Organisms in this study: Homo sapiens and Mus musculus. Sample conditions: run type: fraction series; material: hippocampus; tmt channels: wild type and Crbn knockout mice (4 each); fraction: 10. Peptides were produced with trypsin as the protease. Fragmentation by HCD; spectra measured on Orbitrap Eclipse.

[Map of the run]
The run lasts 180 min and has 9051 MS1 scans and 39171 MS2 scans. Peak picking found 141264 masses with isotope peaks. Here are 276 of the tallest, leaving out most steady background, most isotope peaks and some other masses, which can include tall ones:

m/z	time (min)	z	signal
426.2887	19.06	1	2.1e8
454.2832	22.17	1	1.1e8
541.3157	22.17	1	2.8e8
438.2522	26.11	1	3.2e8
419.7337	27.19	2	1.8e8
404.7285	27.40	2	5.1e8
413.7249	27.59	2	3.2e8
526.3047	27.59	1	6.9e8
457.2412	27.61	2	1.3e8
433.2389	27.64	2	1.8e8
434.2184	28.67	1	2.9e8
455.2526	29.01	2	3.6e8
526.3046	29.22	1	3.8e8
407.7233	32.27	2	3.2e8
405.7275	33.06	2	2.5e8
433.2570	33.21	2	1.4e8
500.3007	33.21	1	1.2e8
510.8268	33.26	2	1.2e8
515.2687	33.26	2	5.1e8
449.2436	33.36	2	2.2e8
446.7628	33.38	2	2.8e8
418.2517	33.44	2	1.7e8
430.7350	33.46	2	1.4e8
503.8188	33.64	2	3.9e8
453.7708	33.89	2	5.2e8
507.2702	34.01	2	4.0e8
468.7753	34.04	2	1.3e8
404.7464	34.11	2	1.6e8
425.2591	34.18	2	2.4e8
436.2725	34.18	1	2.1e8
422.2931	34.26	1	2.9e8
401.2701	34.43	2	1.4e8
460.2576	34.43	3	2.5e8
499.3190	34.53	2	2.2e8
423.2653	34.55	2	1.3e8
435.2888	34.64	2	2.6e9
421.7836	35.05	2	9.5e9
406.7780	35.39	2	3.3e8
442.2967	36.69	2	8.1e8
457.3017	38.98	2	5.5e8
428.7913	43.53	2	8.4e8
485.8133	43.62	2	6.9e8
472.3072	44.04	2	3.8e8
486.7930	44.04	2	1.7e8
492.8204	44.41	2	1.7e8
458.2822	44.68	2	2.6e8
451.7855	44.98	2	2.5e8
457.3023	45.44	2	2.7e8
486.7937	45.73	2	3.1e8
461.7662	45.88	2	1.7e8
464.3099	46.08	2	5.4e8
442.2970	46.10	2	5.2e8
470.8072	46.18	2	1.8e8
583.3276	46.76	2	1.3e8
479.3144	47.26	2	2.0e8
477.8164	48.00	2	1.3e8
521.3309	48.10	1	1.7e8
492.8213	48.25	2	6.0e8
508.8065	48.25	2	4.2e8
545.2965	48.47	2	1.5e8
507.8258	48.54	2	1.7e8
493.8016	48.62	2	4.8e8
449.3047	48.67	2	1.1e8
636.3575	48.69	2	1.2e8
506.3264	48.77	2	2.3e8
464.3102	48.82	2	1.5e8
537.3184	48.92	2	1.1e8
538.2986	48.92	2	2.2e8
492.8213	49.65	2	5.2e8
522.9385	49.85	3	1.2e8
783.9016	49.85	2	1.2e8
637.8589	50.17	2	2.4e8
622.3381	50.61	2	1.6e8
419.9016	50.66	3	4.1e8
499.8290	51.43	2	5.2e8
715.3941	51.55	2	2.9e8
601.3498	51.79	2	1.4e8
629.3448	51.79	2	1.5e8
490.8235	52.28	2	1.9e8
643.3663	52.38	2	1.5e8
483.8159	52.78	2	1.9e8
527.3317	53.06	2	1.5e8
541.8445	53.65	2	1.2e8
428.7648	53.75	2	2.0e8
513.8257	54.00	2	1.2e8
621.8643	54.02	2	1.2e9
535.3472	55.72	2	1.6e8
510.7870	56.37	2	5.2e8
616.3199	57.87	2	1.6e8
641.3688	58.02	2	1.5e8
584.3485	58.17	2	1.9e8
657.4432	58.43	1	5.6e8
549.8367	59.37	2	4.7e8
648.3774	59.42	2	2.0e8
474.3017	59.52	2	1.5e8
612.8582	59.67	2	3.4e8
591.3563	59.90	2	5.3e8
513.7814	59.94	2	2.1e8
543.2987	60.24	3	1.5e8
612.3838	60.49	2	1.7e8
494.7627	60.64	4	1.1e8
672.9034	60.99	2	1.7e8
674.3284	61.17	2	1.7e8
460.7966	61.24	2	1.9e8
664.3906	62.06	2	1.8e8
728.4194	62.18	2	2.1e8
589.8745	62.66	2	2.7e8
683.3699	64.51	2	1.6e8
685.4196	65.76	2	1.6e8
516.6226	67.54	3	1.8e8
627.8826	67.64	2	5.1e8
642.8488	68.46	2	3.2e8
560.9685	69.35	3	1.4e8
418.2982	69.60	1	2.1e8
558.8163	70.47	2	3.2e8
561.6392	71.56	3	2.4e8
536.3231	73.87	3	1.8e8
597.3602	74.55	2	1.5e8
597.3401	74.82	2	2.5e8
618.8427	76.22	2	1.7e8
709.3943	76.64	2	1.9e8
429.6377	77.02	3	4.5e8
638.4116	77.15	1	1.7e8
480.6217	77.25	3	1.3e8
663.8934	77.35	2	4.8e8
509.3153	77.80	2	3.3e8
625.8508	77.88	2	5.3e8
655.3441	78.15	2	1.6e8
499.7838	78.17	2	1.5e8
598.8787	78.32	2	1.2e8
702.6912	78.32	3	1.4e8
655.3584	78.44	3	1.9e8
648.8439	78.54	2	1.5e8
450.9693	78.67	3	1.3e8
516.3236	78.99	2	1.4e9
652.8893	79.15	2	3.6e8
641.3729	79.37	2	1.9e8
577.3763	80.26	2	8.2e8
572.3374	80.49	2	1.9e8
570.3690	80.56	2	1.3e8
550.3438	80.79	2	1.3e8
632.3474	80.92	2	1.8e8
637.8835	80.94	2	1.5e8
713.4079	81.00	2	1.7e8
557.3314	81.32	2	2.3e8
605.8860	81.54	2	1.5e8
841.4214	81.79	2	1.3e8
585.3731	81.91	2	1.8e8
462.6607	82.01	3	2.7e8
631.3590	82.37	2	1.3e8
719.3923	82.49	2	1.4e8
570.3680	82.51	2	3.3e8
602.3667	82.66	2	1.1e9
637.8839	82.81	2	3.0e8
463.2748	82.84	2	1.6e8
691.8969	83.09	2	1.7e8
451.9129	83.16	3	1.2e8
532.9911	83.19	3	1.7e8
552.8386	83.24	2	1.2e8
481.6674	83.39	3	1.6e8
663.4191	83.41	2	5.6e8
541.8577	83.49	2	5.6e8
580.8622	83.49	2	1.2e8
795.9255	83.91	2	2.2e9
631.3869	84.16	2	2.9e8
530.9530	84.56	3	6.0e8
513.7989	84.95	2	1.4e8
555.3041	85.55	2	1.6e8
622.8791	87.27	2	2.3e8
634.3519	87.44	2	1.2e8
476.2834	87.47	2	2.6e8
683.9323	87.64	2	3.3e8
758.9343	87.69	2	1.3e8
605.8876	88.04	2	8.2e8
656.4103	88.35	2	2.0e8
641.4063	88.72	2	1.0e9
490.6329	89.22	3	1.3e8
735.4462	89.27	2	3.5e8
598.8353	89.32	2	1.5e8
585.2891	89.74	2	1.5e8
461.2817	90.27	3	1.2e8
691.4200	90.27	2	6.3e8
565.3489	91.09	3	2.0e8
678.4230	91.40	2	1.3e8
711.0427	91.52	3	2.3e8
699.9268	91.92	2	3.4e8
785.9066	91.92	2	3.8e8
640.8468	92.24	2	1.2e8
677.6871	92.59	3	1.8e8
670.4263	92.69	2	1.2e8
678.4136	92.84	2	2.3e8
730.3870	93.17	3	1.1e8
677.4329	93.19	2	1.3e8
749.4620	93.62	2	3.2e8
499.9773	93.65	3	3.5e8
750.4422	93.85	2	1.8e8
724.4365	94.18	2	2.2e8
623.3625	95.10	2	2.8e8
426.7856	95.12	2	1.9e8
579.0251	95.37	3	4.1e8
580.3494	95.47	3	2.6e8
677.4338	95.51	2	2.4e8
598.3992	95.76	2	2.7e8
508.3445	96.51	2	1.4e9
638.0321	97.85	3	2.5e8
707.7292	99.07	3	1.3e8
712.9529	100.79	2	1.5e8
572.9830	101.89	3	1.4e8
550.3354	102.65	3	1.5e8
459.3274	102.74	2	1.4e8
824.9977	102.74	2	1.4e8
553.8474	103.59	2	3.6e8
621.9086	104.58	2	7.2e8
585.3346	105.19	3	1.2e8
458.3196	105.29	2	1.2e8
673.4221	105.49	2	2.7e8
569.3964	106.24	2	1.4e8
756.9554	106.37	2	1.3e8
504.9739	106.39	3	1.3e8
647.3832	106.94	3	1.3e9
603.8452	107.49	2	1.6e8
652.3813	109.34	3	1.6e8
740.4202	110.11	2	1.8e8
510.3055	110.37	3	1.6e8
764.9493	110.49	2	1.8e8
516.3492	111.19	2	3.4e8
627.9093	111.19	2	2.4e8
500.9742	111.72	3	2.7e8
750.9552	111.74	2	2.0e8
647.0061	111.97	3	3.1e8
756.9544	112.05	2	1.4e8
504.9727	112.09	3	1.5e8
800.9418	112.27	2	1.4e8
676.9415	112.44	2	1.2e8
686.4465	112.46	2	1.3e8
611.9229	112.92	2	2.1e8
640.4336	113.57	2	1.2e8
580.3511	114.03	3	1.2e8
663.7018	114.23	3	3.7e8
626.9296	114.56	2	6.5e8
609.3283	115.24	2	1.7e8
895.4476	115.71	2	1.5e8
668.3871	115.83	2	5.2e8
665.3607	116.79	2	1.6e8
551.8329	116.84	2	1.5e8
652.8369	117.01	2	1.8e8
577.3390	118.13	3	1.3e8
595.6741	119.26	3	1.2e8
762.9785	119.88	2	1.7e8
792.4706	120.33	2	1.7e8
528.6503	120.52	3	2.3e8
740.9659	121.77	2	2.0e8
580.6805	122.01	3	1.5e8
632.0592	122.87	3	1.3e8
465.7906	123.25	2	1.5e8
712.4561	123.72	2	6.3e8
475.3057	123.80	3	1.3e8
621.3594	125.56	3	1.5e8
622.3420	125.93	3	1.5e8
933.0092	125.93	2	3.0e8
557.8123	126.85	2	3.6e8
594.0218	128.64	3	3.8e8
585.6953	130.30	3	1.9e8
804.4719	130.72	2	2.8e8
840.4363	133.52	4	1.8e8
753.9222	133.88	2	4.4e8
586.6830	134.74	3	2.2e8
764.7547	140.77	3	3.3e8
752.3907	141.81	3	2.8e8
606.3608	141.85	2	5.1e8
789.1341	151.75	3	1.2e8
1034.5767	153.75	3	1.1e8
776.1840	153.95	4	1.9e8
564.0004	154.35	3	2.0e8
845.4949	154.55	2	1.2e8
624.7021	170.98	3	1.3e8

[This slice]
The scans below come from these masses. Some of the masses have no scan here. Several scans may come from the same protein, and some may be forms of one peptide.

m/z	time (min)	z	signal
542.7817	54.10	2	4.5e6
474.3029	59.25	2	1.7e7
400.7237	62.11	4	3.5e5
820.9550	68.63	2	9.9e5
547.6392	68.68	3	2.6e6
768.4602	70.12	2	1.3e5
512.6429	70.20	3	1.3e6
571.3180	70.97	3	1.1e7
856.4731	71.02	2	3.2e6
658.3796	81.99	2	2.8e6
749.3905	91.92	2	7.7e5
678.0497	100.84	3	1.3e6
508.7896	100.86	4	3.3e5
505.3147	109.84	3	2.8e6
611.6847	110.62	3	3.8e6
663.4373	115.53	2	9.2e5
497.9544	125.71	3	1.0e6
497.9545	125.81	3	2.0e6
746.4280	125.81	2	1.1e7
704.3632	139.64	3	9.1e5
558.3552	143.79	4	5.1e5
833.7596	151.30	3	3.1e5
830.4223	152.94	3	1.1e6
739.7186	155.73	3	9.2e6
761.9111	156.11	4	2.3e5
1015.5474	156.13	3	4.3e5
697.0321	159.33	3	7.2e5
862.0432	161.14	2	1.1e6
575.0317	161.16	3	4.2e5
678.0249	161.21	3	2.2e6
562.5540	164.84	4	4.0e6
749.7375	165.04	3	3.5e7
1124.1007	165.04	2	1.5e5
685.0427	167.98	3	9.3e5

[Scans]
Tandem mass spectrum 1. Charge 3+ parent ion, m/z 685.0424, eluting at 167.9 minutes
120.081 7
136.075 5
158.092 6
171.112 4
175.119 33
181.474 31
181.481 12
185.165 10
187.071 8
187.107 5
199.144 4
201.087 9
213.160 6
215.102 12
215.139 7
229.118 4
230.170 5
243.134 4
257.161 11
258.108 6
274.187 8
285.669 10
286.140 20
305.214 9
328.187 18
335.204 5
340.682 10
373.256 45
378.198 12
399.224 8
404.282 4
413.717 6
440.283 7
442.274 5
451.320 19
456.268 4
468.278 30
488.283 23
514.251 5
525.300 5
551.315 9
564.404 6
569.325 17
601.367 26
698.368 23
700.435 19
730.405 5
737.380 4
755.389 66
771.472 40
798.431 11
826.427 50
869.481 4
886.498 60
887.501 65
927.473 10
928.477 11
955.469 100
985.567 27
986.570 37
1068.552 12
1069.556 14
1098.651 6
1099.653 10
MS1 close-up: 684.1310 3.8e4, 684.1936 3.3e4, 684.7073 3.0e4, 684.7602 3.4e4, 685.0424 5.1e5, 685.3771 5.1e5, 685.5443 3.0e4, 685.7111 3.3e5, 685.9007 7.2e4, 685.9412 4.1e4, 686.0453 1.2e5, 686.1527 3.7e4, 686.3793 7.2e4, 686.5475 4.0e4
Putative peptide: [TMTpro]-YTEGAELVDAVLDVVR
Estimated probability: 99%
Fragment ions: [(136.075, "immonium Y"), (158.092, "y1-NH3"), (171.112, "internal AV"), (175.119, "y1"), (185.165, "internal LV-CO"), (187.071, "internal EG"), (187.107, "internal VD-CO"), (199.144, "internal VV"), (201.087, "internal AE"), (213.160, "internal LV"), (215.102, "internal VD"), (215.139, "internal EL-CO"), (229.118, "internal LD"), (243.134, "internal EL"), (257.161, "y2-NH3"), (258.108, "internal EGA"), (274.187, "y2"), (286.140, "internal VDA"), (305.214, "intact tag"), (328.187, "internal LVD"), (373.256, "y3"), (399.224, "internal LVDA"), (440.283, "a1"), (468.278, "b1"), (488.283, "y4"), (551.315, "b2-H2O"), (569.325, "b2"), (601.367, "y5"), (698.368, "b3"), (700.435, "y6"), (737.380, "b4-H2O"), (755.389, "b4"), (771.472, "y7"), (798.431, "a5"), (826.427, "b5"), (886.498, "y8"), (887.501, "y8 isotope"), (927.473, "a6"), (955.469, "b6"), (985.567, "y9"), (1068.552, "b7"), (1069.556, "b7 isotope"), (1098.651, "y10")]

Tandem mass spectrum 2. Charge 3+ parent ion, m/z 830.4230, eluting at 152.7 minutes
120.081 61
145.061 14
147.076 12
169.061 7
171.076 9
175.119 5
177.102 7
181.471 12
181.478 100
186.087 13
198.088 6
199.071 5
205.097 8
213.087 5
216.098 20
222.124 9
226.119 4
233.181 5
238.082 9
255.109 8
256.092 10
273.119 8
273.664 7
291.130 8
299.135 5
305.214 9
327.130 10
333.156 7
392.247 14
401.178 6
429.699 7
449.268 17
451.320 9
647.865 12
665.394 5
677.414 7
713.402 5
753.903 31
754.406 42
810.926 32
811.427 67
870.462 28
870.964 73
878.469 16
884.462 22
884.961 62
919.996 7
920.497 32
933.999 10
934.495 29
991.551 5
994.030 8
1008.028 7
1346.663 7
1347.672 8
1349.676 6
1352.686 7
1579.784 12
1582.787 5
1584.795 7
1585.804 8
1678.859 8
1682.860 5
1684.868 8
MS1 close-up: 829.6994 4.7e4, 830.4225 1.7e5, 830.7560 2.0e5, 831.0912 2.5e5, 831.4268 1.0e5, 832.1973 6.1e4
Putative peptide: [TMTpro]-SGPFGQIFRPDNFVFGQSGAG
Estimated probability: 99%
Fragment ions: [(120.081, "immonium F"), (147.076, "y2"), (186.087, "y3-H2O"), (198.088, "internal SGA-H2O"), (216.098, "internal SGA"), (273.119, "y4-H2O"), (291.130, "y4"), (305.214, "intact tag"), (327.130, "internal PDN"), (333.156, "internal FGQ"), (392.247, "b1"), (401.178, "y5-H2O"), (449.268, "b2"), (647.865, "b9^2+"), (753.903, "b11^2+"), (754.406, "b11^2+ isotope"), (810.926, "b12^2+"), (878.469, "b6"), (884.462, "b13^2+"), (933.999, "b14^2+"), (991.551, "b7")]

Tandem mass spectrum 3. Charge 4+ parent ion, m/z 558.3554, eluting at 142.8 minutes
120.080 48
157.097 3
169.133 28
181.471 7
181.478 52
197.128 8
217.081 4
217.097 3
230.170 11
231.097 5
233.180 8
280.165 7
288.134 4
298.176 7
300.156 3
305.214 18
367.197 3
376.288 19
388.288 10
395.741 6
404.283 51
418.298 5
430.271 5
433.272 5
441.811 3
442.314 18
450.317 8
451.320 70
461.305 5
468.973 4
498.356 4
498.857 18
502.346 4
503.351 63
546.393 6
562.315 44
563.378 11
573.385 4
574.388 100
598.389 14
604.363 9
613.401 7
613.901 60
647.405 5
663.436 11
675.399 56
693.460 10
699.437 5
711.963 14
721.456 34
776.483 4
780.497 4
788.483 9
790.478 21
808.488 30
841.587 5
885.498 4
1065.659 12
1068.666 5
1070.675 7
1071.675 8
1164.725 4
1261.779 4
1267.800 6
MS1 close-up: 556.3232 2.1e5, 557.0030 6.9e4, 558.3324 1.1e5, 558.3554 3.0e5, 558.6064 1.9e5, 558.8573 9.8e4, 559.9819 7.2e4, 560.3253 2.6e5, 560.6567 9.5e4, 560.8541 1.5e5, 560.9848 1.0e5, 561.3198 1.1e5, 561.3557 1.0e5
Putative peptide: [TMTpro]-VVAFSPVTELK[TMTpro]K[TMTpro]
Estimated probability: 99%
Fragment ions: [(120.080, "immonium F"), (169.133, "internal PV-CO"), (197.128, "internal PV"), (231.097, "internal TE"), (280.165, "internal PVT-H2O"), (298.176, "internal PVT"), (305.214, "intact tag"), (376.288, "a1"), (404.283, "b1"), (442.314, "y2^2+"), (451.320, "y1"), (498.857, "y3^2+"), (503.351, "b2"), (546.393, "a3"), (563.378, "y4^2+"), (574.388, "b3"), (613.901, "y5^2+"), (663.436, "y6^2+"), (693.460, "a4"), (711.963, "y7^2+"), (721.456, "b4"), (776.483, "internal TELK[TMTpro]"), (780.497, "a5"), (790.478, "b5-H2O"), (808.488, "b5")]

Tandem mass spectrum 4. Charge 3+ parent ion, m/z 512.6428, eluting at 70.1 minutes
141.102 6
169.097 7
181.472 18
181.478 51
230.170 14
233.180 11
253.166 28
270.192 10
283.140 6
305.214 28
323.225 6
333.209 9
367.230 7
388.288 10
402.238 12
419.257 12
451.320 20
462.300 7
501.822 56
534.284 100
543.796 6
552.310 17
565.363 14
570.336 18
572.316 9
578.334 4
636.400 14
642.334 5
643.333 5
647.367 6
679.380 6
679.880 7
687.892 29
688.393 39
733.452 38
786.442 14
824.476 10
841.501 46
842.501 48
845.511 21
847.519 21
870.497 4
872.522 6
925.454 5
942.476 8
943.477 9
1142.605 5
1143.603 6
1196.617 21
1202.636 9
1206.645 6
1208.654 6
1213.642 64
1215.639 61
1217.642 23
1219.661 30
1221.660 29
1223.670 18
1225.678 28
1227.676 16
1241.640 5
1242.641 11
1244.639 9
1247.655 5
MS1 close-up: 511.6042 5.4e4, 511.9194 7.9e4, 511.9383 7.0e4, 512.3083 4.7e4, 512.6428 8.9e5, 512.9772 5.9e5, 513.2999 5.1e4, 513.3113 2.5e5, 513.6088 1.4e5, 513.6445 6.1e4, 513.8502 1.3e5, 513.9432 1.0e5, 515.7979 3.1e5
Putative peptide: [TMTpro]-NDLRPANK[TMTpro]
Estimated probability: 99%
Fragment ions: [(283.140, "internal PAN"), (305.214, "intact tag"), (367.230, "y4^2+"), (402.238, "b4^2+"), (419.257, "b1"), (451.320, "y1"), (501.822, "y6^2+"), (534.284, "b2"), (565.363, "y2"), (636.400, "y3"), (647.367, "b3"), (733.452, "y4"), (786.442, "b4-NH3"), (872.522, "y5-NH3")]

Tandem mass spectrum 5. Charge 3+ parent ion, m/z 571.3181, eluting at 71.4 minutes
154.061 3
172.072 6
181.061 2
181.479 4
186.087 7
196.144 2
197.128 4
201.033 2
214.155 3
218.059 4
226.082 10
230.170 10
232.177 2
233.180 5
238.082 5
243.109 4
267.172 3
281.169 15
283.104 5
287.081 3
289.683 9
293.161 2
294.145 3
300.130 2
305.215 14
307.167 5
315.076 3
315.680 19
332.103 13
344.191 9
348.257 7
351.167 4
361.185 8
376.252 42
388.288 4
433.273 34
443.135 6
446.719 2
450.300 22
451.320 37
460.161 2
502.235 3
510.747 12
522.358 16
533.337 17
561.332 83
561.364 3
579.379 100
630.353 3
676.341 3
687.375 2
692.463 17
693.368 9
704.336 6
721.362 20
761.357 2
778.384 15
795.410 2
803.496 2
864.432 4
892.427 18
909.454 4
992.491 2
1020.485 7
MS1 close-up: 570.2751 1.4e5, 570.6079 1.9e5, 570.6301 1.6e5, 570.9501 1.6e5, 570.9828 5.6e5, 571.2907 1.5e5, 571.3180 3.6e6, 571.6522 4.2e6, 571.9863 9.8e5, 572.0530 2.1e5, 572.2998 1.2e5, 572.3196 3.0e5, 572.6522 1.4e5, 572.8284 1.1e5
Putative peptide: [TMTpro]-AGQC[Carbamidomethyl]GNQIGAK[TMTpro]
Estimated probability: 99%
Fragment ions: [(172.072, "internal GN"), (186.087, "internal GQ"), (218.059, "internal C[Carbamidomethyl]G"), (243.109, "internal NQ"), (300.130, "internal GNQ"), (305.215, "intact tag"), (332.103, "internal C[Carbamidomethyl]GN"), (348.257, "a1"), (376.252, "b1"), (433.273, "b2"), (451.320, "y1"), (460.161, "internal QC[Carbamidomethyl]GN"), (522.358, "y2"), (533.337, "a3"), (561.332, "b3"), (561.364, "y3-H2O"), (579.379, "y3"), (692.463, "y4"), (693.368, "a4"), (704.336, "b4-NH3"), (721.362, "b4"), (761.357, "b5-NH3"), (778.384, "b5"), (803.496, "y5-NH3"), (864.432, "a6"), (892.427, "b6"), (992.491, "a7"), (1020.485, "b7")]

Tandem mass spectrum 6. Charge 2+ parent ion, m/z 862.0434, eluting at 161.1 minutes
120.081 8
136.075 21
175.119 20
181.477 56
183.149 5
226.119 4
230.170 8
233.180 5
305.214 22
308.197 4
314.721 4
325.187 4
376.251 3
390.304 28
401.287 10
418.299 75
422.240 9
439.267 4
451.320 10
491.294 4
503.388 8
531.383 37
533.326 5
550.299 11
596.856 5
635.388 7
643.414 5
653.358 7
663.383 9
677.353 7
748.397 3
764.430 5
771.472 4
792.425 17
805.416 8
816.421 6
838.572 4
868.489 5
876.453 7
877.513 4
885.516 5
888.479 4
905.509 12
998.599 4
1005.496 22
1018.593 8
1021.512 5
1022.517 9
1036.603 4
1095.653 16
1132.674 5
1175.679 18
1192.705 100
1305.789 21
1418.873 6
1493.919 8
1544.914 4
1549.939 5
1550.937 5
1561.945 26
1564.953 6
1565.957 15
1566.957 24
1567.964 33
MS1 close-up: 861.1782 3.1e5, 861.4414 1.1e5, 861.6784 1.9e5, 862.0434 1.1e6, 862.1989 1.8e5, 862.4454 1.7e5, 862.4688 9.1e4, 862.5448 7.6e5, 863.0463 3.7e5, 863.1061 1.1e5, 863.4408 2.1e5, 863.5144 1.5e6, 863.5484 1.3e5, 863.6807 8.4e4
Putative peptide: [TMTpro]-LIPPLNQLELLR
Estimated probability: 99%
Fragment ions: [(175.119, "y1"), (305.214, "intact tag"), (308.197, "internal IPP"), (325.187, "internal PLN"), (390.304, "a1"), (401.287, "y3"), (418.299, "b1"), (422.240, "internal PPLN"), (491.294, "y8-NH3^2+"), (503.388, "a2"), (531.383, "b2"), (550.299, "internal PPLNQ"), (596.856, "y10^2+"), (643.414, "y5"), (663.383, "internal PPLNQL"), (771.472, "y6"), (838.572, "b5"), (868.489, "y7-NH3"), (885.516, "y7"), (998.599, "y8"), (1095.653, "y9"), (1175.679, "y10-NH3"), (1192.705, "y10"), (1305.789, "y11")]

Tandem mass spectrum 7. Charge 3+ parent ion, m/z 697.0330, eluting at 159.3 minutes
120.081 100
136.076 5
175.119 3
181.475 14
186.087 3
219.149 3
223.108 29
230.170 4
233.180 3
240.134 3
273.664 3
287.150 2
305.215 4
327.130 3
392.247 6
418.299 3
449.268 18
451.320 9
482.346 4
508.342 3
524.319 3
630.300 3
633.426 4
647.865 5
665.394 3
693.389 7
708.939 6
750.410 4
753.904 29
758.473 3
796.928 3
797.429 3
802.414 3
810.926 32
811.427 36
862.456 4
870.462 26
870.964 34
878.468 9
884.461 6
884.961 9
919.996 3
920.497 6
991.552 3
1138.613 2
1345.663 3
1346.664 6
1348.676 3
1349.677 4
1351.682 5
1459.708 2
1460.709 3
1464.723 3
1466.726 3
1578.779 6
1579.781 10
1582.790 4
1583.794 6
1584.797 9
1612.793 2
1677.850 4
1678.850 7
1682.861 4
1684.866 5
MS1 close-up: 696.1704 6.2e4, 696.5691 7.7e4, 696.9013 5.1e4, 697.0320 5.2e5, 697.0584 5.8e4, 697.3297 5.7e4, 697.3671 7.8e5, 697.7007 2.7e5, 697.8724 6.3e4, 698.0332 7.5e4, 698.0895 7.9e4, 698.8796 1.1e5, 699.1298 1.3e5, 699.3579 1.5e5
Against scan 2, the neutral mass is about 400.17 Da lighter. Shared peaks include scan 2's b1, b2, b6, b7, b9^2+, b11^2+, b12^2+ and b13^2+.
Putative peptide: [TMTpro]-SGPFGQIFRPDNFVFG
Estimated probability: 99%
Fragment ions: [(120.081, "immonium F"), (186.087, "internal GQ"), (223.108, "y2"), (305.215, "intact tag"), (327.130, "internal PDN"), (392.247, "b1"), (449.268, "b2"), (647.865, "b9^2+"), (665.394, "a4"), (693.389, "b4"), (750.410, "b5"), (753.904, "b11^2+"), (802.414, "b12-NH3^2+"), (810.926, "b12^2+"), (811.427, "b12^2+ isotope"), (878.468, "b6"), (884.461, "b13^2+"), (884.961, "b13^2+ isotope"), (991.552, "b7"), (1138.613, "b8")]

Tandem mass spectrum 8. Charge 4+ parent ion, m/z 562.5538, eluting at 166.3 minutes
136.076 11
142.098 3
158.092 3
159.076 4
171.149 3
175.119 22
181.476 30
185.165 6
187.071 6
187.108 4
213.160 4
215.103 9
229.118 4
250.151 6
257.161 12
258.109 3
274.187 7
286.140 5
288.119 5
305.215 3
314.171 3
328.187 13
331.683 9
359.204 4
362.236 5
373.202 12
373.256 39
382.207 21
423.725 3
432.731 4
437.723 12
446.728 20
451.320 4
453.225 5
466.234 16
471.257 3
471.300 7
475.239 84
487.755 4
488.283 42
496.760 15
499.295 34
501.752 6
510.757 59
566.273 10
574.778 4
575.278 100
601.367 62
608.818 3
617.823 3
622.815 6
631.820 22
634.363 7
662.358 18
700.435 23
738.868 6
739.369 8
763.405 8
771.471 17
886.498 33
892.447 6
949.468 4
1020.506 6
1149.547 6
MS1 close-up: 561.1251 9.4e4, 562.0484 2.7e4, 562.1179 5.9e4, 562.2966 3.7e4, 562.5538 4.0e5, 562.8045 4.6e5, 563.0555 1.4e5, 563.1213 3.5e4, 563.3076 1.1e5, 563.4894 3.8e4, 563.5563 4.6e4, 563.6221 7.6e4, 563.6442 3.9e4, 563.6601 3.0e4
Relative to scan 1, this peptide measures about 194.08 Da heavier. Shared peaks include scan 1's y1, y2, y3, y4, y5, y6, y7 and y8. Shifted by that mass: that scan's b1 to 662.358 (b3 here), b2 to 763.405 (b4 here), b3 to 892.447 (b5 here), b4 to 949.468 (b6 here), b5 to 1020.506 (b7 here).
Putative peptide: [TMTpro]-GHYTEGAELVDAVLDVVR
Estimated probability: 99%
Fragment ions: [(136.076, "immonium Y"), (158.092, "y1-NH3"), (159.076, "internal EG-CO"), (175.119, "y1"), (185.165, "internal LV-CO"), (187.071, "internal EG"), (187.108, "internal VD-CO"), (213.160, "internal LV"), (215.103, "internal VD"), (229.118, "internal LD"), (250.151, "b2^2+"), (257.161, "y2-NH3"), (258.109, "internal EGA"), (274.187, "y2"), (286.140, "internal VDA"), (288.119, "internal TEG"), (305.215, "intact tag"), (314.171, "internal AEL"), (328.187, "internal LVD"), (331.683, "b3^2+"), (362.236, "b1"), (373.202, "b4-H2O^2+"), (373.256, "y3"), (382.207, "b4^2+"), (437.723, "b5-H2O^2+"), (446.728, "b5^2+"), (466.234, "b6-H2O^2+"), (471.257, "y4-NH3"), (471.300, "a2"), (475.239, "b6^2+"), (488.283, "y4"), (499.295, "b2"), (501.752, "b7-H2O^2+"), (510.757, "b7^2+"), (566.273, "b8-H2O^2+"), (575.278, "b8^2+"), (601.367, "y5"), (622.815, "b9-H2O^2+"), (631.820, "b9^2+"), (634.363, "a3"), (662.358, "b3"), (700.435, "y6"), (738.868, "b11^2+"), (739.369, "b11^2+ isotope"), (763.405, "b4"), (771.471, "y7"), (886.498, "y8"), (892.447, "b5"), (949.468, "b6"), (1020.506, "b7"), (1149.547, "b8")]

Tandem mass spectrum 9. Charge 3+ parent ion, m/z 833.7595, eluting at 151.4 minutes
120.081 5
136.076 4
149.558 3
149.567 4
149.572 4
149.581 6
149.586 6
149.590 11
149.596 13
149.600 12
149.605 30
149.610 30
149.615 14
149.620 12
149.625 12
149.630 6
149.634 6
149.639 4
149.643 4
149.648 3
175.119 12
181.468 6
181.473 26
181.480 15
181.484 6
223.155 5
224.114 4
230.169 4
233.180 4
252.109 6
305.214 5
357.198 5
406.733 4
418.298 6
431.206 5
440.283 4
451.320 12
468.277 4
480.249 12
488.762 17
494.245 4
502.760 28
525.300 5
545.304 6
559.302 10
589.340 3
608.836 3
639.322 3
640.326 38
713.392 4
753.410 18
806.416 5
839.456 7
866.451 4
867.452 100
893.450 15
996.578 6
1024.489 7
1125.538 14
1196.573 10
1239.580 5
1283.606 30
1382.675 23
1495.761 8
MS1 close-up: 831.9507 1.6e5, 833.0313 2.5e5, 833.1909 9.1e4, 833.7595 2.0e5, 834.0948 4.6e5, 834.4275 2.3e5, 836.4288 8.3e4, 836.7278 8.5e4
Putative peptide: [TMTpro]-YGDLNHLVSATMSGVTTC[Carbamidomethyl]LR
Estimated probability: 99%
Fragment ions: [(136.076, "immonium Y"), (175.119, "y1"), (224.114, "internal NH-CO"), (252.109, "internal NH"), (305.214, "intact tag"), (431.206, "y3-NH3"), (440.283, "a1"), (468.277, "b1"), (494.245, "b6-NH3^2+"), (502.760, "b6^2+"), (525.300, "b2"), (559.302, "b7^2+"), (608.836, "b8^2+"), (640.326, "b3"), (753.410, "b4"), (806.416, "y7"), (839.456, "a5"), (867.452, "b5"), (893.450, "y8"), (1024.489, "y9"), (1125.538, "y10"), (1196.573, "y11"), (1283.606, "y12"), (1382.675, "y13"), (1495.761, "y14")]

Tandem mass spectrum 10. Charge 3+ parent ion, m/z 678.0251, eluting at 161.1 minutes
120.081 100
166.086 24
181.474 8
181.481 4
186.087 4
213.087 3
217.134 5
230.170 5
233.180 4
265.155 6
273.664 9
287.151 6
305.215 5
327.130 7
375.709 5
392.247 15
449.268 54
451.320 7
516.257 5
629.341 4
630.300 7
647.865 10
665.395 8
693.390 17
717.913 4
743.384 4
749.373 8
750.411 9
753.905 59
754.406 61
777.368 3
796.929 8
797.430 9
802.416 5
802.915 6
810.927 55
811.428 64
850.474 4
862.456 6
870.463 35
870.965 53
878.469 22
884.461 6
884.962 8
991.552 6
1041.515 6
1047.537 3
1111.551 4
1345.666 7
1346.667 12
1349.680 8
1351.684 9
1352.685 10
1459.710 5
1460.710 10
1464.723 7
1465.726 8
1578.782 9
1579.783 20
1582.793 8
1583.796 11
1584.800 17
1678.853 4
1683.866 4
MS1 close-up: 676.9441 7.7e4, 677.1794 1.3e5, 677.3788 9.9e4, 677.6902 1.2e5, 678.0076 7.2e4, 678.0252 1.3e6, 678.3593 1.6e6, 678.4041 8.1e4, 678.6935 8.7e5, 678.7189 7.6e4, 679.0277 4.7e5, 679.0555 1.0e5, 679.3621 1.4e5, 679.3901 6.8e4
Relative to scan 7, the neutral mass is about 57.02 Da lighter. The peaks in common include scan 7's b4, b5, b6, b7, b9^2+, b11^2+, b12^2+ and b13^2+. Moved by the same mass: that scan's y2 to 166.086 (y1 here).
Putative peptide: [TMTpro]-SGPFGQIFRPDNFVF
Estimated probability: 99%
Fragment ions: [(120.081, "immonium F"), (166.086, "y1"), (186.087, "internal GQ"), (213.087, "internal PD"), (265.155, "y2"), (305.215, "intact tag"), (327.130, "internal PDN"), (392.247, "b1"), (449.268, "b2"), (516.257, "internal FRPD"), (647.865, "b9^2+"), (665.395, "a4"), (693.390, "b4"), (750.411, "b5"), (753.905, "b11^2+"), (754.406, "b11^2+ isotope"), (802.416, "b12-NH3^2+"), (802.915, "b12-NH3^2+ isotope"), (810.927, "b12^2+"), (811.428, "b12^2+ isotope"), (850.474, "a6"), (878.469, "b6"), (884.461, "b13^2+"), (884.962, "b13^2+ isotope"), (991.552, "b7"), (1041.515, "y8"), (1583.796, "y13"), (1584.800, "y13 isotope")]

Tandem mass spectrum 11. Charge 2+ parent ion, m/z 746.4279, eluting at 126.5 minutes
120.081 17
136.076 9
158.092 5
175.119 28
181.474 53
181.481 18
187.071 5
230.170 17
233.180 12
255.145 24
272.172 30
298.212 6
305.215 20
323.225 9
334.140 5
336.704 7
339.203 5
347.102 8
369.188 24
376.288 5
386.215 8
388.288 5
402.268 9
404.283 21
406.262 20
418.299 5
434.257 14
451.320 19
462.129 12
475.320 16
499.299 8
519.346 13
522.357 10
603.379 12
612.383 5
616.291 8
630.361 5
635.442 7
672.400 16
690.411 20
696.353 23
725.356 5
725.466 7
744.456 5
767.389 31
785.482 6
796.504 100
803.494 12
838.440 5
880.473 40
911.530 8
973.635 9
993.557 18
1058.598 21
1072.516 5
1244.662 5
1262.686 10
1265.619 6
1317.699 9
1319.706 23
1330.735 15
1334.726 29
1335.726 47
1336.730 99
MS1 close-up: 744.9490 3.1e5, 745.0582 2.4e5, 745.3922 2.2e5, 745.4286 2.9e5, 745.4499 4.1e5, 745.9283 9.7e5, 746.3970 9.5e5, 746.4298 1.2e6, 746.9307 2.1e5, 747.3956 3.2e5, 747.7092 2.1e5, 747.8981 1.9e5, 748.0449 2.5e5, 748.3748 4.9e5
Putative peptide: [TMTpro]-EFDALLINPR
Estimated probability: 99%
Fragment ions: [(120.081, "immonium F"), (158.092, "y1-NH3"), (175.119, "y1"), (187.071, "internal DA"), (255.145, "y2-NH3"), (272.172, "y2"), (298.212, "internal ALL"), (305.215, "intact tag"), (334.140, "internal FDA"), (369.188, "y3-NH3"), (386.215, "y3"), (406.262, "a1"), (434.257, "b1"), (499.299, "y4"), (612.383, "y5"), (696.353, "b3"), (725.466, "y6"), (767.389, "b4"), (796.504, "y7"), (880.473, "b5"), (911.530, "y8"), (993.557, "b6"), (1058.598, "y9")]

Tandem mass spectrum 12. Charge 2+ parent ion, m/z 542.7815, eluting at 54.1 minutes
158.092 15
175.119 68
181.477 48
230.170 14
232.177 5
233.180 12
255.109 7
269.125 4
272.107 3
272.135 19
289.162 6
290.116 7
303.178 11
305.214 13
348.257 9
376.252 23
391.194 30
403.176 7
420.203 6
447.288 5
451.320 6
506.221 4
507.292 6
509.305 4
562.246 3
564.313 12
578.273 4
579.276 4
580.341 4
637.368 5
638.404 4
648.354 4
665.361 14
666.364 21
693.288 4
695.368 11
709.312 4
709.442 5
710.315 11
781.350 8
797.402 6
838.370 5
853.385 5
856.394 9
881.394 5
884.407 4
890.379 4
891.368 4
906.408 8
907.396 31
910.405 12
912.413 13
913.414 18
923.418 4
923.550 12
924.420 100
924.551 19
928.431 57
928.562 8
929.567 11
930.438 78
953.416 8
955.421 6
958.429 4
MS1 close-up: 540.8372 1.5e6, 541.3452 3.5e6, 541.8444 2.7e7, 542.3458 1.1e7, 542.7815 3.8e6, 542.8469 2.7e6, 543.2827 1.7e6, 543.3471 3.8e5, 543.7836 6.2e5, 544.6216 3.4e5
Putative peptide: [TMTpro]-AMGTMNR
Estimated probability: 99%
Fragment ions: [(158.092, "y1-NH3"), (175.119, "y1"), (272.107, "internal MGT-H2O"), (272.135, "y2-NH3"), (289.162, "y2"), (290.116, "internal MGT"), (305.214, "intact tag"), (348.257, "a1"), (376.252, "b1"), (403.176, "y3-NH3"), (420.203, "y3"), (507.292, "b2"), (564.313, "b3"), (578.273, "y5"), (637.368, "a4"), (665.361, "b4"), (709.312, "y6")]

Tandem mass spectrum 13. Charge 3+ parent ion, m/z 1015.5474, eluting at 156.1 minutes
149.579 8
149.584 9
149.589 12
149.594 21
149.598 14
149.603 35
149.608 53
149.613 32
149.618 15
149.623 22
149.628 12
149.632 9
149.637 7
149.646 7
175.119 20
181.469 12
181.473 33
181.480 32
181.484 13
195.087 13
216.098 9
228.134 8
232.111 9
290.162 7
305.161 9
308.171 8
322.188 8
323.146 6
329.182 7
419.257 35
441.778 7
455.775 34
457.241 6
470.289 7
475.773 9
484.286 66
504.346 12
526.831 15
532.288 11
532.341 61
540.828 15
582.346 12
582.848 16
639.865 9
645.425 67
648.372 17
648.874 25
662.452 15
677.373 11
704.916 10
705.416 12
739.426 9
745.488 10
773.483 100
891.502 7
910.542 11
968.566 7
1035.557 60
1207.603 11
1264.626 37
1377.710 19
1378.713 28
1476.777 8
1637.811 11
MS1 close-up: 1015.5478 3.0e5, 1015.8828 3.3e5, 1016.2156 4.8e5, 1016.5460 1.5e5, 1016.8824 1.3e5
Putative peptide: [TMTpro]-NLLQHGITNLC[Carbamidomethyl]VIGGDGSLTGANIFR
Estimated probability: 99%
Fragment ions: [(175.119, "y1"), (195.087, "internal HG"), (216.098, "internal TN"), (228.134, "internal NL"), (305.161, "y2-NH3"), (308.171, "internal HGI"), (322.188, "y2"), (323.146, "internal QHG"), (329.182, "internal ITN"), (419.257, "b1"), (455.775, "b5^2+"), (475.773, "b6-NH3^2+"), (484.286, "b6^2+"), (504.346, "a2"), (532.288, "y4-NH3"), (532.341, "b2"), (540.828, "b7^2+"), (582.346, "b8-H2O^2+"), (582.848, "b8-H2O^2+ isotope"), (639.865, "b9-NH3^2+"), (645.425, "b3"), (648.372, "b9^2+"), (648.874, "b9^2+ isotope"), (677.373, "y6"), (704.916, "b10^2+"), (705.416, "b10^2+ isotope"), (745.488, "a4"), (773.483, "b4"), (891.502, "y8"), (910.542, "b5"), (1035.557, "y10"), (1207.603, "y12"), (1264.626, "y13"), (1377.710, "y14"), (1378.713, "y14 isotope"), (1476.777, "y15")]

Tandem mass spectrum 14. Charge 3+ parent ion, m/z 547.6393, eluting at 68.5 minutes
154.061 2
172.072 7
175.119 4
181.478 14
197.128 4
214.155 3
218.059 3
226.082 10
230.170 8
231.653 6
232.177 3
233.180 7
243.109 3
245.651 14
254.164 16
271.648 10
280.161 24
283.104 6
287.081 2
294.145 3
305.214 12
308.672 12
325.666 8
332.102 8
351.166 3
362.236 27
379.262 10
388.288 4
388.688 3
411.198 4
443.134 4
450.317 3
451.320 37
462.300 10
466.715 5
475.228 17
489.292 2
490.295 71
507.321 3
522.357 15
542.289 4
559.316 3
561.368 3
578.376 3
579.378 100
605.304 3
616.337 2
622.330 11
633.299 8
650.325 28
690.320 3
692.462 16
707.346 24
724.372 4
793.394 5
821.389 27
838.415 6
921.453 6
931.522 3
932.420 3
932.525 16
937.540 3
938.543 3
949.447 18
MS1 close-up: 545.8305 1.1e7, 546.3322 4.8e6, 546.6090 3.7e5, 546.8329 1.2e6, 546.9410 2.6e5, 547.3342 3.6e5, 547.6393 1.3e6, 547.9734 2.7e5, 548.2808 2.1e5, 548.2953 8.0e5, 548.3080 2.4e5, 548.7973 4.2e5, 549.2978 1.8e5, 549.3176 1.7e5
Against scan 5, this peptide measures about 71.04 Da lighter. Recurring here: scan 5's y1, y2, y3 and y4. Shifted by that mass: scan 5's b2 to 362.236 (b1 here), b3 to 490.295 (b2 here), b4 to 650.325 (b3 here), b5 to 707.346 (b4 here), b6 to 821.389 (b5 here).
Putative peptide: [TMTpro]-GQC[Carbamidomethyl]GNQIGAK[TMTpro]
Estimated probability: 99%
Fragment ions: [(172.072, "internal GN"), (218.059, "internal C[Carbamidomethyl]G"), (243.109, "internal NQ"), (305.214, "intact tag"), (332.102, "internal C[Carbamidomethyl]GN"), (362.236, "b1"), (451.320, "y1"), (462.300, "a2"), (490.295, "b2"), (522.357, "y2"), (561.368, "y3-H2O"), (579.378, "y3"), (622.330, "a3"), (633.299, "b3-NH3"), (650.325, "b3"), (690.320, "b4-NH3"), (692.462, "y4"), (707.346, "b4"), (793.394, "a5"), (821.389, "b5"), (921.453, "a6"), (932.420, "b6-NH3"), (949.447, "b6")]

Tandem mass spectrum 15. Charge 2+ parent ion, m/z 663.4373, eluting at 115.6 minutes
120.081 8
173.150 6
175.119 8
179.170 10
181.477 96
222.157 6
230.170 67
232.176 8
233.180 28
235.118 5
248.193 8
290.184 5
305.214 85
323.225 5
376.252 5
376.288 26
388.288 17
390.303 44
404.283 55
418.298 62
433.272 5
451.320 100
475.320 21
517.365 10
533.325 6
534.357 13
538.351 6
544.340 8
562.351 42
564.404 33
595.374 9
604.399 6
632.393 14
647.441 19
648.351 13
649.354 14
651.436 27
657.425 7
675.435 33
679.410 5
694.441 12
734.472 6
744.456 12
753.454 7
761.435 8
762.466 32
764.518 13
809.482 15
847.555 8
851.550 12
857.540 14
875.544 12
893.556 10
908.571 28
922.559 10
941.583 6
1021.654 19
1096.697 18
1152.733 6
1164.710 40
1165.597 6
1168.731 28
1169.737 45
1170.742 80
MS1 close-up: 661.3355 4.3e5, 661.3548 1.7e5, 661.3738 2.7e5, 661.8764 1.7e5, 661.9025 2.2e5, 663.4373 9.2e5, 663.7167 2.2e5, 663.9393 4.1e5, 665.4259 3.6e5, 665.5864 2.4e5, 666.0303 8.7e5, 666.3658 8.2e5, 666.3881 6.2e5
Putative peptide: [TMTpro]-LGSLSLK[TMTpro]
Estimated probability: 99%
Fragment ions: [(305.214, "intact tag"), (390.303, "a1"), (418.298, "b1"), (451.320, "y1"), (475.320, "b2"), (534.357, "a3"), (544.340, "b3-H2O"), (562.351, "b3"), (564.404, "y2"), (647.441, "a4"), (651.436, "y3"), (657.425, "b4-H2O"), (675.435, "b4"), (734.472, "a5"), (744.456, "b5-H2O"), (762.466, "b5"), (764.518, "y4"), (847.555, "a6"), (851.550, "y5"), (857.540, "b6-H2O"), (875.544, "b6"), (908.571, "y6")]

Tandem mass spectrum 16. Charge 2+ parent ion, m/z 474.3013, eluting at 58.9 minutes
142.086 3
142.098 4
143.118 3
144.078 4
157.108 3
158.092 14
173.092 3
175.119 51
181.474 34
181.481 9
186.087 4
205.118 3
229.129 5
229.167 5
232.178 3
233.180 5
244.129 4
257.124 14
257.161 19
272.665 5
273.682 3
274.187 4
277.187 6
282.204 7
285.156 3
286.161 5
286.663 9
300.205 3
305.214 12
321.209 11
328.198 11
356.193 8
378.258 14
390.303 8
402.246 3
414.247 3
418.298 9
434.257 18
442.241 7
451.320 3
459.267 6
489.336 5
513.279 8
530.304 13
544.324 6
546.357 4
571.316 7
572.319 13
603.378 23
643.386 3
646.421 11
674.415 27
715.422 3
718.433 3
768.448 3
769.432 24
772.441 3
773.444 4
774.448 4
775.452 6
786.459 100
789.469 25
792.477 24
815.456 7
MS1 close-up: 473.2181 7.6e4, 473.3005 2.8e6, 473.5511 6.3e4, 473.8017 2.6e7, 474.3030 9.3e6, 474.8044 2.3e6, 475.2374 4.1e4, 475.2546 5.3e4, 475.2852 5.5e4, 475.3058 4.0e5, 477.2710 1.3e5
Putative peptide: [TMTpro]-IAGGAVR
Estimated probability: 99%
Fragment ions: [(157.108, "y1-H2O"), (158.092, "y1-NH3"), (175.119, "y1"), (186.087, "internal AGG"), (257.124, "internal AGGA"), (257.161, "y2-NH3"), (274.187, "y2"), (285.156, "internal GGAV"), (305.214, "intact tag"), (328.198, "y3-NH3"), (390.303, "a1"), (402.246, "y4"), (418.298, "b1"), (442.241, "y5-NH3"), (459.267, "y5"), (489.336, "b2"), (513.279, "y6-NH3"), (530.304, "y6"), (546.357, "b3"), (603.378, "b4"), (646.421, "a5"), (674.415, "b5")]

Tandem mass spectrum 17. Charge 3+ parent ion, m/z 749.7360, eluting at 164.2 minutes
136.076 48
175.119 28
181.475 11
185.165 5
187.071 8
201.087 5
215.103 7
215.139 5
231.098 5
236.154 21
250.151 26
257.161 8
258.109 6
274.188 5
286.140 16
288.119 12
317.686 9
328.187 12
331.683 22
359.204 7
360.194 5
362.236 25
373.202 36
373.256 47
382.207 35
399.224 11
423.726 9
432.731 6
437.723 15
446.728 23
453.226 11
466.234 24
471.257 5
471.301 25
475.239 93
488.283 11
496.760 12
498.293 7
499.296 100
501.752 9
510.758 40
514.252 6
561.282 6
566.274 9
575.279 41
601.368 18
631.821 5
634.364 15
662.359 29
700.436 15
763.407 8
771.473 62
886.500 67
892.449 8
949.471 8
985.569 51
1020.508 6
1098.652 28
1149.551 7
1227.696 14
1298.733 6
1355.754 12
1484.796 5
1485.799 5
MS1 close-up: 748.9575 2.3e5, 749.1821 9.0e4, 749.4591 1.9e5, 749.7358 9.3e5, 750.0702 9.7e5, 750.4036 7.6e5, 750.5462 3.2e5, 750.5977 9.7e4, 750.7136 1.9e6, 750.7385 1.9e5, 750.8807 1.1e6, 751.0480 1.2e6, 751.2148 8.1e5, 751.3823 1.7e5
Same neutral mass as scan 8, in a different charge state, but 2 min earlier. The peaks in common include that scan's y1, y2, y3, y4, y5, y6, y7 and y8.
Putative peptide: [TMTpro]-GHYTEGAELVDAVLDVVR
Estimated probability: 99%
Fragment ions: [(136.076, "immonium Y"), (175.119, "y1"), (187.071, "internal EG"), (201.087, "internal AE"), (215.103, "internal VD"), (231.098, "internal TE"), (250.151, "b2^2+"), (257.161, "y2-NH3"), (258.109, "internal EGA"), (274.188, "y2"), (286.140, "internal VDA"), (288.119, "internal TEG"), (328.187, "internal LVD"), (331.683, "b3^2+"), (362.236, "b1"), (373.202, "b4-H2O^2+"), (373.256, "y3"), (382.207, "b4^2+"), (399.224, "internal LVDA"), (437.723, "b5-H2O^2+"), (446.728, "b5^2+"), (466.234, "b6-H2O^2+"), (471.257, "y4-NH3"), (471.301, "a2"), (475.239, "b6^2+"), (488.283, "y4"), (499.296, "b2"), (501.752, "b7-H2O^2+"), (510.758, "b7^2+"), (566.274, "b8-H2O^2+"), (575.279, "b8^2+"), (601.368, "y5"), (631.821, "b9^2+"), (634.364, "a3"), (662.359, "b3"), (700.436, "y6"), (763.407, "b4"), (771.473, "y7"), (886.500, "y8"), (892.449, "b5"), (949.471, "b6"), (985.569, "y9"), (1020.508, "b7"), (1098.652, "y10"), (1149.551, "b8"), (1227.696, "y11"), (1298.733, "y12"), (1355.754, "y13"), (1484.796, "y14"), (1485.799, "y14 isotope")]

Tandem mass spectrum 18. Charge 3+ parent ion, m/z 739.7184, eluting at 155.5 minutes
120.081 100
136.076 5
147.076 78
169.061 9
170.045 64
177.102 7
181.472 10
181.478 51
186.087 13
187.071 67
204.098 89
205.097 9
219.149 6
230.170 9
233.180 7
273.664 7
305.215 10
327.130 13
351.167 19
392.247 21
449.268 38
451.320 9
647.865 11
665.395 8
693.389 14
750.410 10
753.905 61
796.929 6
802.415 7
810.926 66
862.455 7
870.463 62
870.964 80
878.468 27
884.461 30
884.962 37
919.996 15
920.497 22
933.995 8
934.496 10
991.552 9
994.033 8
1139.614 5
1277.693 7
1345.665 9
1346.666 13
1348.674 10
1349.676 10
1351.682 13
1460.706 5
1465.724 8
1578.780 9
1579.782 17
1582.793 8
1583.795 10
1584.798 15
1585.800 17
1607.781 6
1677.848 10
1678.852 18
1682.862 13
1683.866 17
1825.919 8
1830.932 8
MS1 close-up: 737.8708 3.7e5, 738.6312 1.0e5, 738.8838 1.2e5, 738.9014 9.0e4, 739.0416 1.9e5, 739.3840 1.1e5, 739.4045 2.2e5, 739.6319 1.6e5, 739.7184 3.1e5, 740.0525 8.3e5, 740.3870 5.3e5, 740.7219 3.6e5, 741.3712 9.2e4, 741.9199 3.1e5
Compared with scan 7, this peptide measures about 128.06 Da heavier. The peaks in common include scan 7's b4, b5, b6, b7, b9^2+, b11^2+, b12^2+ and b13^2+. Moved by the same mass: that scan's y2 to 351.167 (y3 here).
Putative peptide: [TMTpro]-SGPFGQIFRPDNFVFGQ
Estimated probability: 99%
Fragment ions: [(120.081, "immonium F"), (147.076, "y1"), (177.102, "internal FG-CO"), (186.087, "y2-H2O"), (187.071, "y2-NH3"), (204.098, "y2"), (205.097, "internal FG"), (305.215, "intact tag"), (327.130, "internal PDN"), (351.167, "y3"), (392.247, "b1"), (449.268, "b2"), (647.865, "b9^2+"), (665.395, "a4"), (693.389, "b4"), (750.410, "b5"), (753.905, "b11^2+"), (802.415, "b12-NH3^2+"), (810.926, "b12^2+"), (878.468, "b6"), (884.461, "b13^2+"), (884.962, "b13^2+ isotope"), (933.995, "b14^2+"), (934.496, "b14^2+ isotope"), (991.552, "b7"), (1277.693, "b9-NH3")]

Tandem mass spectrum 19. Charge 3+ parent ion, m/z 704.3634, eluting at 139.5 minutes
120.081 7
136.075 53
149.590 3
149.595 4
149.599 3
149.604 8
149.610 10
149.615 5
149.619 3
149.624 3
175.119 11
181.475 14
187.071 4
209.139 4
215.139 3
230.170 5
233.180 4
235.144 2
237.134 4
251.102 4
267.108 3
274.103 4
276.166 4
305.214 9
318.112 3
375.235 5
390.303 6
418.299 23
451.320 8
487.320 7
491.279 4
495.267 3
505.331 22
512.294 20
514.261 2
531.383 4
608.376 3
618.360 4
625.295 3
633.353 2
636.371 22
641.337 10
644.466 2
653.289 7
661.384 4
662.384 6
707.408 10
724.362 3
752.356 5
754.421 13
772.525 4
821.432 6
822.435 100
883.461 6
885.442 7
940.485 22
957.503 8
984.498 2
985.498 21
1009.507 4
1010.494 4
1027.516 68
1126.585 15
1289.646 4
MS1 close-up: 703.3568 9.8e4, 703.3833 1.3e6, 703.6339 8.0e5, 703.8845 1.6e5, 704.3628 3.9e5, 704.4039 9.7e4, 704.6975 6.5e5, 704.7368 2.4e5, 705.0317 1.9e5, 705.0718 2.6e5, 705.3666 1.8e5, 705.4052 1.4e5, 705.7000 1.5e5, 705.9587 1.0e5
Putative peptide: [TMTpro]-ISMADYVSGELEHVTR
Estimated probability: 99%
Fragment ions: [(136.075, "immonium Y"), (175.119, "y1"), (187.071, "internal AD"), (209.139, "internal HV-CO"), (237.134, "internal HV"), (267.108, "internal EH"), (274.103, "internal SGE"), (276.166, "y2"), (305.214, "intact tag"), (318.112, "internal MAD"), (375.235, "y3"), (390.303, "a1"), (418.299, "b1"), (487.320, "b2-H2O"), (495.267, "y4-NH3"), (505.331, "b2"), (512.294, "y4"), (514.261, "y9^2+"), (608.376, "a3"), (618.360, "b3-H2O"), (636.371, "b3"), (641.337, "y5"), (707.408, "b4"), (754.421, "y6"), (822.435, "b5"), (883.461, "y7"), (940.485, "y8"), (957.503, "a6"), (985.498, "b6"), (1009.507, "y9-H2O"), (1010.494, "y9-NH3"), (1027.516, "y9"), (1126.585, "y10"), (1289.646, "y11")]

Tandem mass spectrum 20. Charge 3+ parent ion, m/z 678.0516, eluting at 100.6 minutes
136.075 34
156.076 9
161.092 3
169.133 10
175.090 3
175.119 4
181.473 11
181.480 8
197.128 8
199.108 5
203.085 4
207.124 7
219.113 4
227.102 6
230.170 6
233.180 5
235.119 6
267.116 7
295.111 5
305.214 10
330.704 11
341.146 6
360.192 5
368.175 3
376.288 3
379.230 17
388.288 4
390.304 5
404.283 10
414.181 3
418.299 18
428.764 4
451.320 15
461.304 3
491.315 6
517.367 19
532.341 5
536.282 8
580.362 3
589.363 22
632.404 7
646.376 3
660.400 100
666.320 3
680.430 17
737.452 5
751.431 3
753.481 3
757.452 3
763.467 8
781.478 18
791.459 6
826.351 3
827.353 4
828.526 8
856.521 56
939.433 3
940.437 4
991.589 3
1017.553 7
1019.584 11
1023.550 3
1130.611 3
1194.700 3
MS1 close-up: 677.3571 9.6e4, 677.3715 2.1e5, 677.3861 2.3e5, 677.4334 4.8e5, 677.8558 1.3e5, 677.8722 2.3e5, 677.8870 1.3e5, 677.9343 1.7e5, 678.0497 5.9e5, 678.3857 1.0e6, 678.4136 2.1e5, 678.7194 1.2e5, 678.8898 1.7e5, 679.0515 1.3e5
Putative peptide: [TMTpro]-LVYTPHPENPEK[TMTpro]
Estimated probability: 99%
Fragment ions: [(136.075, "immonium Y"), (199.108, "internal TP"), (207.124, "internal PH-CO"), (227.102, "internal PE"), (235.119, "internal PH"), (305.214, "intact tag"), (341.146, "internal PEN"), (390.304, "a1"), (418.299, "b1"), (451.320, "y1"), (517.367, "b2"), (580.362, "y2"), (680.430, "b3"), (753.481, "a4"), (763.467, "b4-H2O"), (781.478, "b4"), (791.459, "y4"), (1017.553, "y6")]

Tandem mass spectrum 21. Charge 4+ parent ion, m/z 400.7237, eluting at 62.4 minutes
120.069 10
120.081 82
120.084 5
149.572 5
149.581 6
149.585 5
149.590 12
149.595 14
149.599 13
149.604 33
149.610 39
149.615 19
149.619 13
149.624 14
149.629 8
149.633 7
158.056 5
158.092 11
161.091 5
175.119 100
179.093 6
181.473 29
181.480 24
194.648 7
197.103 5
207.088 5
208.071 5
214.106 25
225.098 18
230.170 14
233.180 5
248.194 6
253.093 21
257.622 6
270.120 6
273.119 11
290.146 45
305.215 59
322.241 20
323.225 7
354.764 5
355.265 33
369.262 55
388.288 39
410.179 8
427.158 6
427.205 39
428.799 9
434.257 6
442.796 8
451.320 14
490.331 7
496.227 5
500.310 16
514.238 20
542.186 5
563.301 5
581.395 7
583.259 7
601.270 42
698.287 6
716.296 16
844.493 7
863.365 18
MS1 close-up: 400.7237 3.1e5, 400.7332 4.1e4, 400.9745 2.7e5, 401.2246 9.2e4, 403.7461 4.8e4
Putative peptide: [TMTpro]-K[TMTpro]FDSSHDR
Estimated probability: 99%
Fragment ions: [(120.081, "immonium F"), (158.092, "y1-NH3"), (175.119, "y1"), (197.103, "internal SH-CO"), (207.088, "internal SH-H2O"), (214.106, "y3^2+"), (225.098, "internal SH"), (253.093, "internal HD"), (257.622, "y4^2+"), (273.119, "y2-NH3"), (290.146, "y2"), (305.215, "intact tag"), (369.262, "b1^2+"), (410.179, "y3-NH3"), (427.158, "internal DSSH"), (427.205, "y3"), (442.796, "b2^2+"), (496.227, "y4-H2O"), (500.310, "b3^2+"), (514.238, "y4"), (583.259, "y5-H2O"), (601.270, "y5"), (698.287, "y6-H2O"), (716.296, "y6"), (863.365, "y7")]

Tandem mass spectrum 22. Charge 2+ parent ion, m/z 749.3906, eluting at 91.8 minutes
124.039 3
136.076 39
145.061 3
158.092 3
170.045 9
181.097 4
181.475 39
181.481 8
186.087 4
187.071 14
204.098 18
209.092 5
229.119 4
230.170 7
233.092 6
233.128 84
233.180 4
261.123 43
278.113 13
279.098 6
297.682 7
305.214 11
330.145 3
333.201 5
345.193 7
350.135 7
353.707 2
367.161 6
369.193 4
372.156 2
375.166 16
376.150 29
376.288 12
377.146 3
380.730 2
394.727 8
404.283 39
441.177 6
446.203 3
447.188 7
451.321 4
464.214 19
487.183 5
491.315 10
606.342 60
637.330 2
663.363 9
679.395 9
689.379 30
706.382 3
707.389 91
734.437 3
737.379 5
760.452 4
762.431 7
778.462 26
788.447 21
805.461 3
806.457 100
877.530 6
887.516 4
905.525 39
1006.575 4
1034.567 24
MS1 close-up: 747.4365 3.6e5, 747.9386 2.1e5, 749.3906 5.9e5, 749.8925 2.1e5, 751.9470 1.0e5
Putative peptide: [TMTpro]-VSDTVVEPYNA
Estimated probability: 99%
Fragment ions: [(136.076, "immonium Y"), (186.087, "y2-H2O"), (187.071, "y2-NH3"), (204.098, "y2"), (229.119, "internal VE"), (233.128, "internal PY-CO"), (261.123, "internal PY"), (278.113, "internal YN"), (305.214, "intact tag"), (350.135, "y3-NH3"), (367.161, "y3"), (375.166, "internal PYN"), (376.288, "a1"), (404.283, "b1"), (446.203, "y4-H2O"), (447.188, "y4-NH3"), (464.214, "y4"), (491.315, "b2"), (606.342, "b3"), (679.395, "a4"), (689.379, "b4-H2O"), (707.389, "b4"), (778.462, "a5"), (788.447, "b5-H2O"), (806.457, "b5"), (877.530, "a6"), (887.516, "b6-H2O"), (905.525, "b6"), (1006.575, "a7"), (1034.567, "b7")]

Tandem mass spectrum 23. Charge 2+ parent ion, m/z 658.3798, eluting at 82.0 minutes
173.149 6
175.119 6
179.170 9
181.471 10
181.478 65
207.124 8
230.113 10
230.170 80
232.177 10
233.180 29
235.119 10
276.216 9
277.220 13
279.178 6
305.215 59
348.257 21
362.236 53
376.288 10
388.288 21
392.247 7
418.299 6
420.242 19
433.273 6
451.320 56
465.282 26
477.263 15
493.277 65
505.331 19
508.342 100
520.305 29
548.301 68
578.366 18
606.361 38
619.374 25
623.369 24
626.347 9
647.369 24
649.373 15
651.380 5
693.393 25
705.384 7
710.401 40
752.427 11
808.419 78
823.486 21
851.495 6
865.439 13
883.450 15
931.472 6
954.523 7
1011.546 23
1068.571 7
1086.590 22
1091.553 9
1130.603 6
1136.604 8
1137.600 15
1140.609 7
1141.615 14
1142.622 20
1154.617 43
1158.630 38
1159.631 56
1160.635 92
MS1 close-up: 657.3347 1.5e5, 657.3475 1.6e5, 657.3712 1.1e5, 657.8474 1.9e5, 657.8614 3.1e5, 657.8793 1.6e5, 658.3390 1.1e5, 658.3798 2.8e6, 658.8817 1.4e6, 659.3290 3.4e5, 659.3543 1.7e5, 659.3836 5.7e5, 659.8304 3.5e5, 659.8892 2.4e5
Putative peptide: [TMTpro]-GMLSDGK[TMTpro]
Estimated probability: 99%
Fragment ions: [(305.215, "intact tag"), (362.236, "b1"), (451.320, "y1"), (465.282, "a2"), (493.277, "b2"), (508.342, "y2"), (578.366, "a3"), (606.361, "b3"), (623.369, "y3"), (649.373, "precursor-H2O^2+"), (693.393, "b4"), (710.401, "y4"), (808.419, "b5"), (823.486, "y5"), (865.439, "b6"), (954.523, "y6")]

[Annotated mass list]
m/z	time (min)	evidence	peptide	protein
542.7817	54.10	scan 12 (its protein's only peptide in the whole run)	[TMTpro]-AMGTMNR	Chmp2a (rests on one peptide)
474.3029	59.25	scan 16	[TMTpro]-IAGGAVR	Trnt1
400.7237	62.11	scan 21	[TMTpro]-K[TMTpro]FDSSHDR	Fkbp5
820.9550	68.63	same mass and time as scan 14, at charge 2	[TMTpro]-GQC[Carbamidomethyl]GNQIGAK[TMTpro]	Tubb4a (or a close relative)
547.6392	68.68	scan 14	[TMTpro]-GQC[Carbamidomethyl]GNQIGAK[TMTpro]	Tubb4a (or a close relative)
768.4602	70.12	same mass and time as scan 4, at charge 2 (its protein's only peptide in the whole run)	[TMTpro]-NDLRPANK[TMTpro]	Ncbp3 (rests on one peptide)
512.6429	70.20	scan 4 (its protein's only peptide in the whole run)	[TMTpro]-NDLRPANK[TMTpro]	Ncbp3 (rests on one peptide)
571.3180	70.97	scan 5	[TMTpro]-AGQC[Carbamidomethyl]GNQIGAK[TMTpro]	Tubb4a (or a close relative)
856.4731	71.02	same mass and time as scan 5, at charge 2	[TMTpro]-AGQC[Carbamidomethyl]GNQIGAK[TMTpro]	Tubb4a (or a close relative)
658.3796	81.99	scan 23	[TMTpro]-GMLSDGK[TMTpro]	Fkbp5
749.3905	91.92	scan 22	[TMTpro]-VSDTVVEPYNA	Tubb4a (or a close relative)
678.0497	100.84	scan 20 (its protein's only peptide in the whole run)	[TMTpro]-LVYTPHPENPEK[TMTpro]	Prelid3a (rests on one peptide)
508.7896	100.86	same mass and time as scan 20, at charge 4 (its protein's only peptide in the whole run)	[TMTpro]-LVYTPHPENPEK[TMTpro]	Prelid3a (rests on one peptide)
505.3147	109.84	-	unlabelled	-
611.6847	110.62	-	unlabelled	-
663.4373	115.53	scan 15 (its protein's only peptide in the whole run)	[TMTpro]-LGSLSLK[TMTpro]	Gstm1 (or a close relative) (rests on one peptide)
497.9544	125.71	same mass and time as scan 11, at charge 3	[TMTpro]-EFDALLINPR	Gda
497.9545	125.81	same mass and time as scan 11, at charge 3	[TMTpro]-EFDALLINPR	Gda
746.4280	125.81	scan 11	[TMTpro]-EFDALLINPR	Gda
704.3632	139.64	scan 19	[TMTpro]-ISMADYVSGELEHVTR	Pfkl
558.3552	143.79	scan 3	[TMTpro]-VVAFSPVTELK[TMTpro]K[TMTpro]	Pfkl
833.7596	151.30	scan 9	[TMTpro]-YGDLNHLVSATMSGVTTC[Carbamidomethyl]LR	Tubb4a (or a close relative)
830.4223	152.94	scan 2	[TMTpro]-SGPFGQIFRPDNFVFGQSGAG	Tubb4a (or a close relative)
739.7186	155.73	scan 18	[TMTpro]-SGPFGQIFRPDNFVFGQ	Tubb4a (or a close relative)
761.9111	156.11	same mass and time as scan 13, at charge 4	[TMTpro]-NLLQHGITNLC[Carbamidomethyl]VIGGDGSLTGANIFR	Pfkl
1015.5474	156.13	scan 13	[TMTpro]-NLLQHGITNLC[Carbamidomethyl]VIGGDGSLTGANIFR	Pfkl
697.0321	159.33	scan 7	[TMTpro]-SGPFGQIFRPDNFVFG	Tubb4a (or a close relative)
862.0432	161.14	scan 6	[TMTpro]-LIPPLNQLELLR	Kcnq2
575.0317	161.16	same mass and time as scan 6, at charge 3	[TMTpro]-LIPPLNQLELLR	Kcnq2
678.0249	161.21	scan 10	[TMTpro]-SGPFGQIFRPDNFVF	Tubb4a (or a close relative)
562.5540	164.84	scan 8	[TMTpro]-GHYTEGAELVDAVLDVVR	Tubb4a (or a close relative)
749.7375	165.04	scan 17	[TMTpro]-GHYTEGAELVDAVLDVVR	Tubb4a (or a close relative)
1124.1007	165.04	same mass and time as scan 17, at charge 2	[TMTpro]-GHYTEGAELVDAVLDVVR	Tubb4a (or a close relative)
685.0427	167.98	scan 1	[TMTpro]-YTEGAELVDAVLDVVR	Tubb4a (or a close relative)

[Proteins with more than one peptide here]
- Scans 1, 2, 5, 7, 8, 9, 10, 14, 17, 18 and 22: 10 peptides of Tubulin beta-4A chain (Tubb4a, Q9D6F9). These scans cover residues 9-19, 78-98, 104-121, 175-185 and 222-241 of its 444 residues. Each could also come from a close relative.
- Scans 3, 13 and 19: 3 peptides of ATP-dependent 6-phosphofructokinase, liver type (Pfkl, P12382). These scans cover residues 104-129, 716-727 and 756-771 of its 780 residues.
- Scans 21 and 23: 2 peptides of Peptidyl-prolyl cis-trans isomerase FKBP5 (Fkbp5, Q64378). These scans cover residues 59-73 of its 456 residues.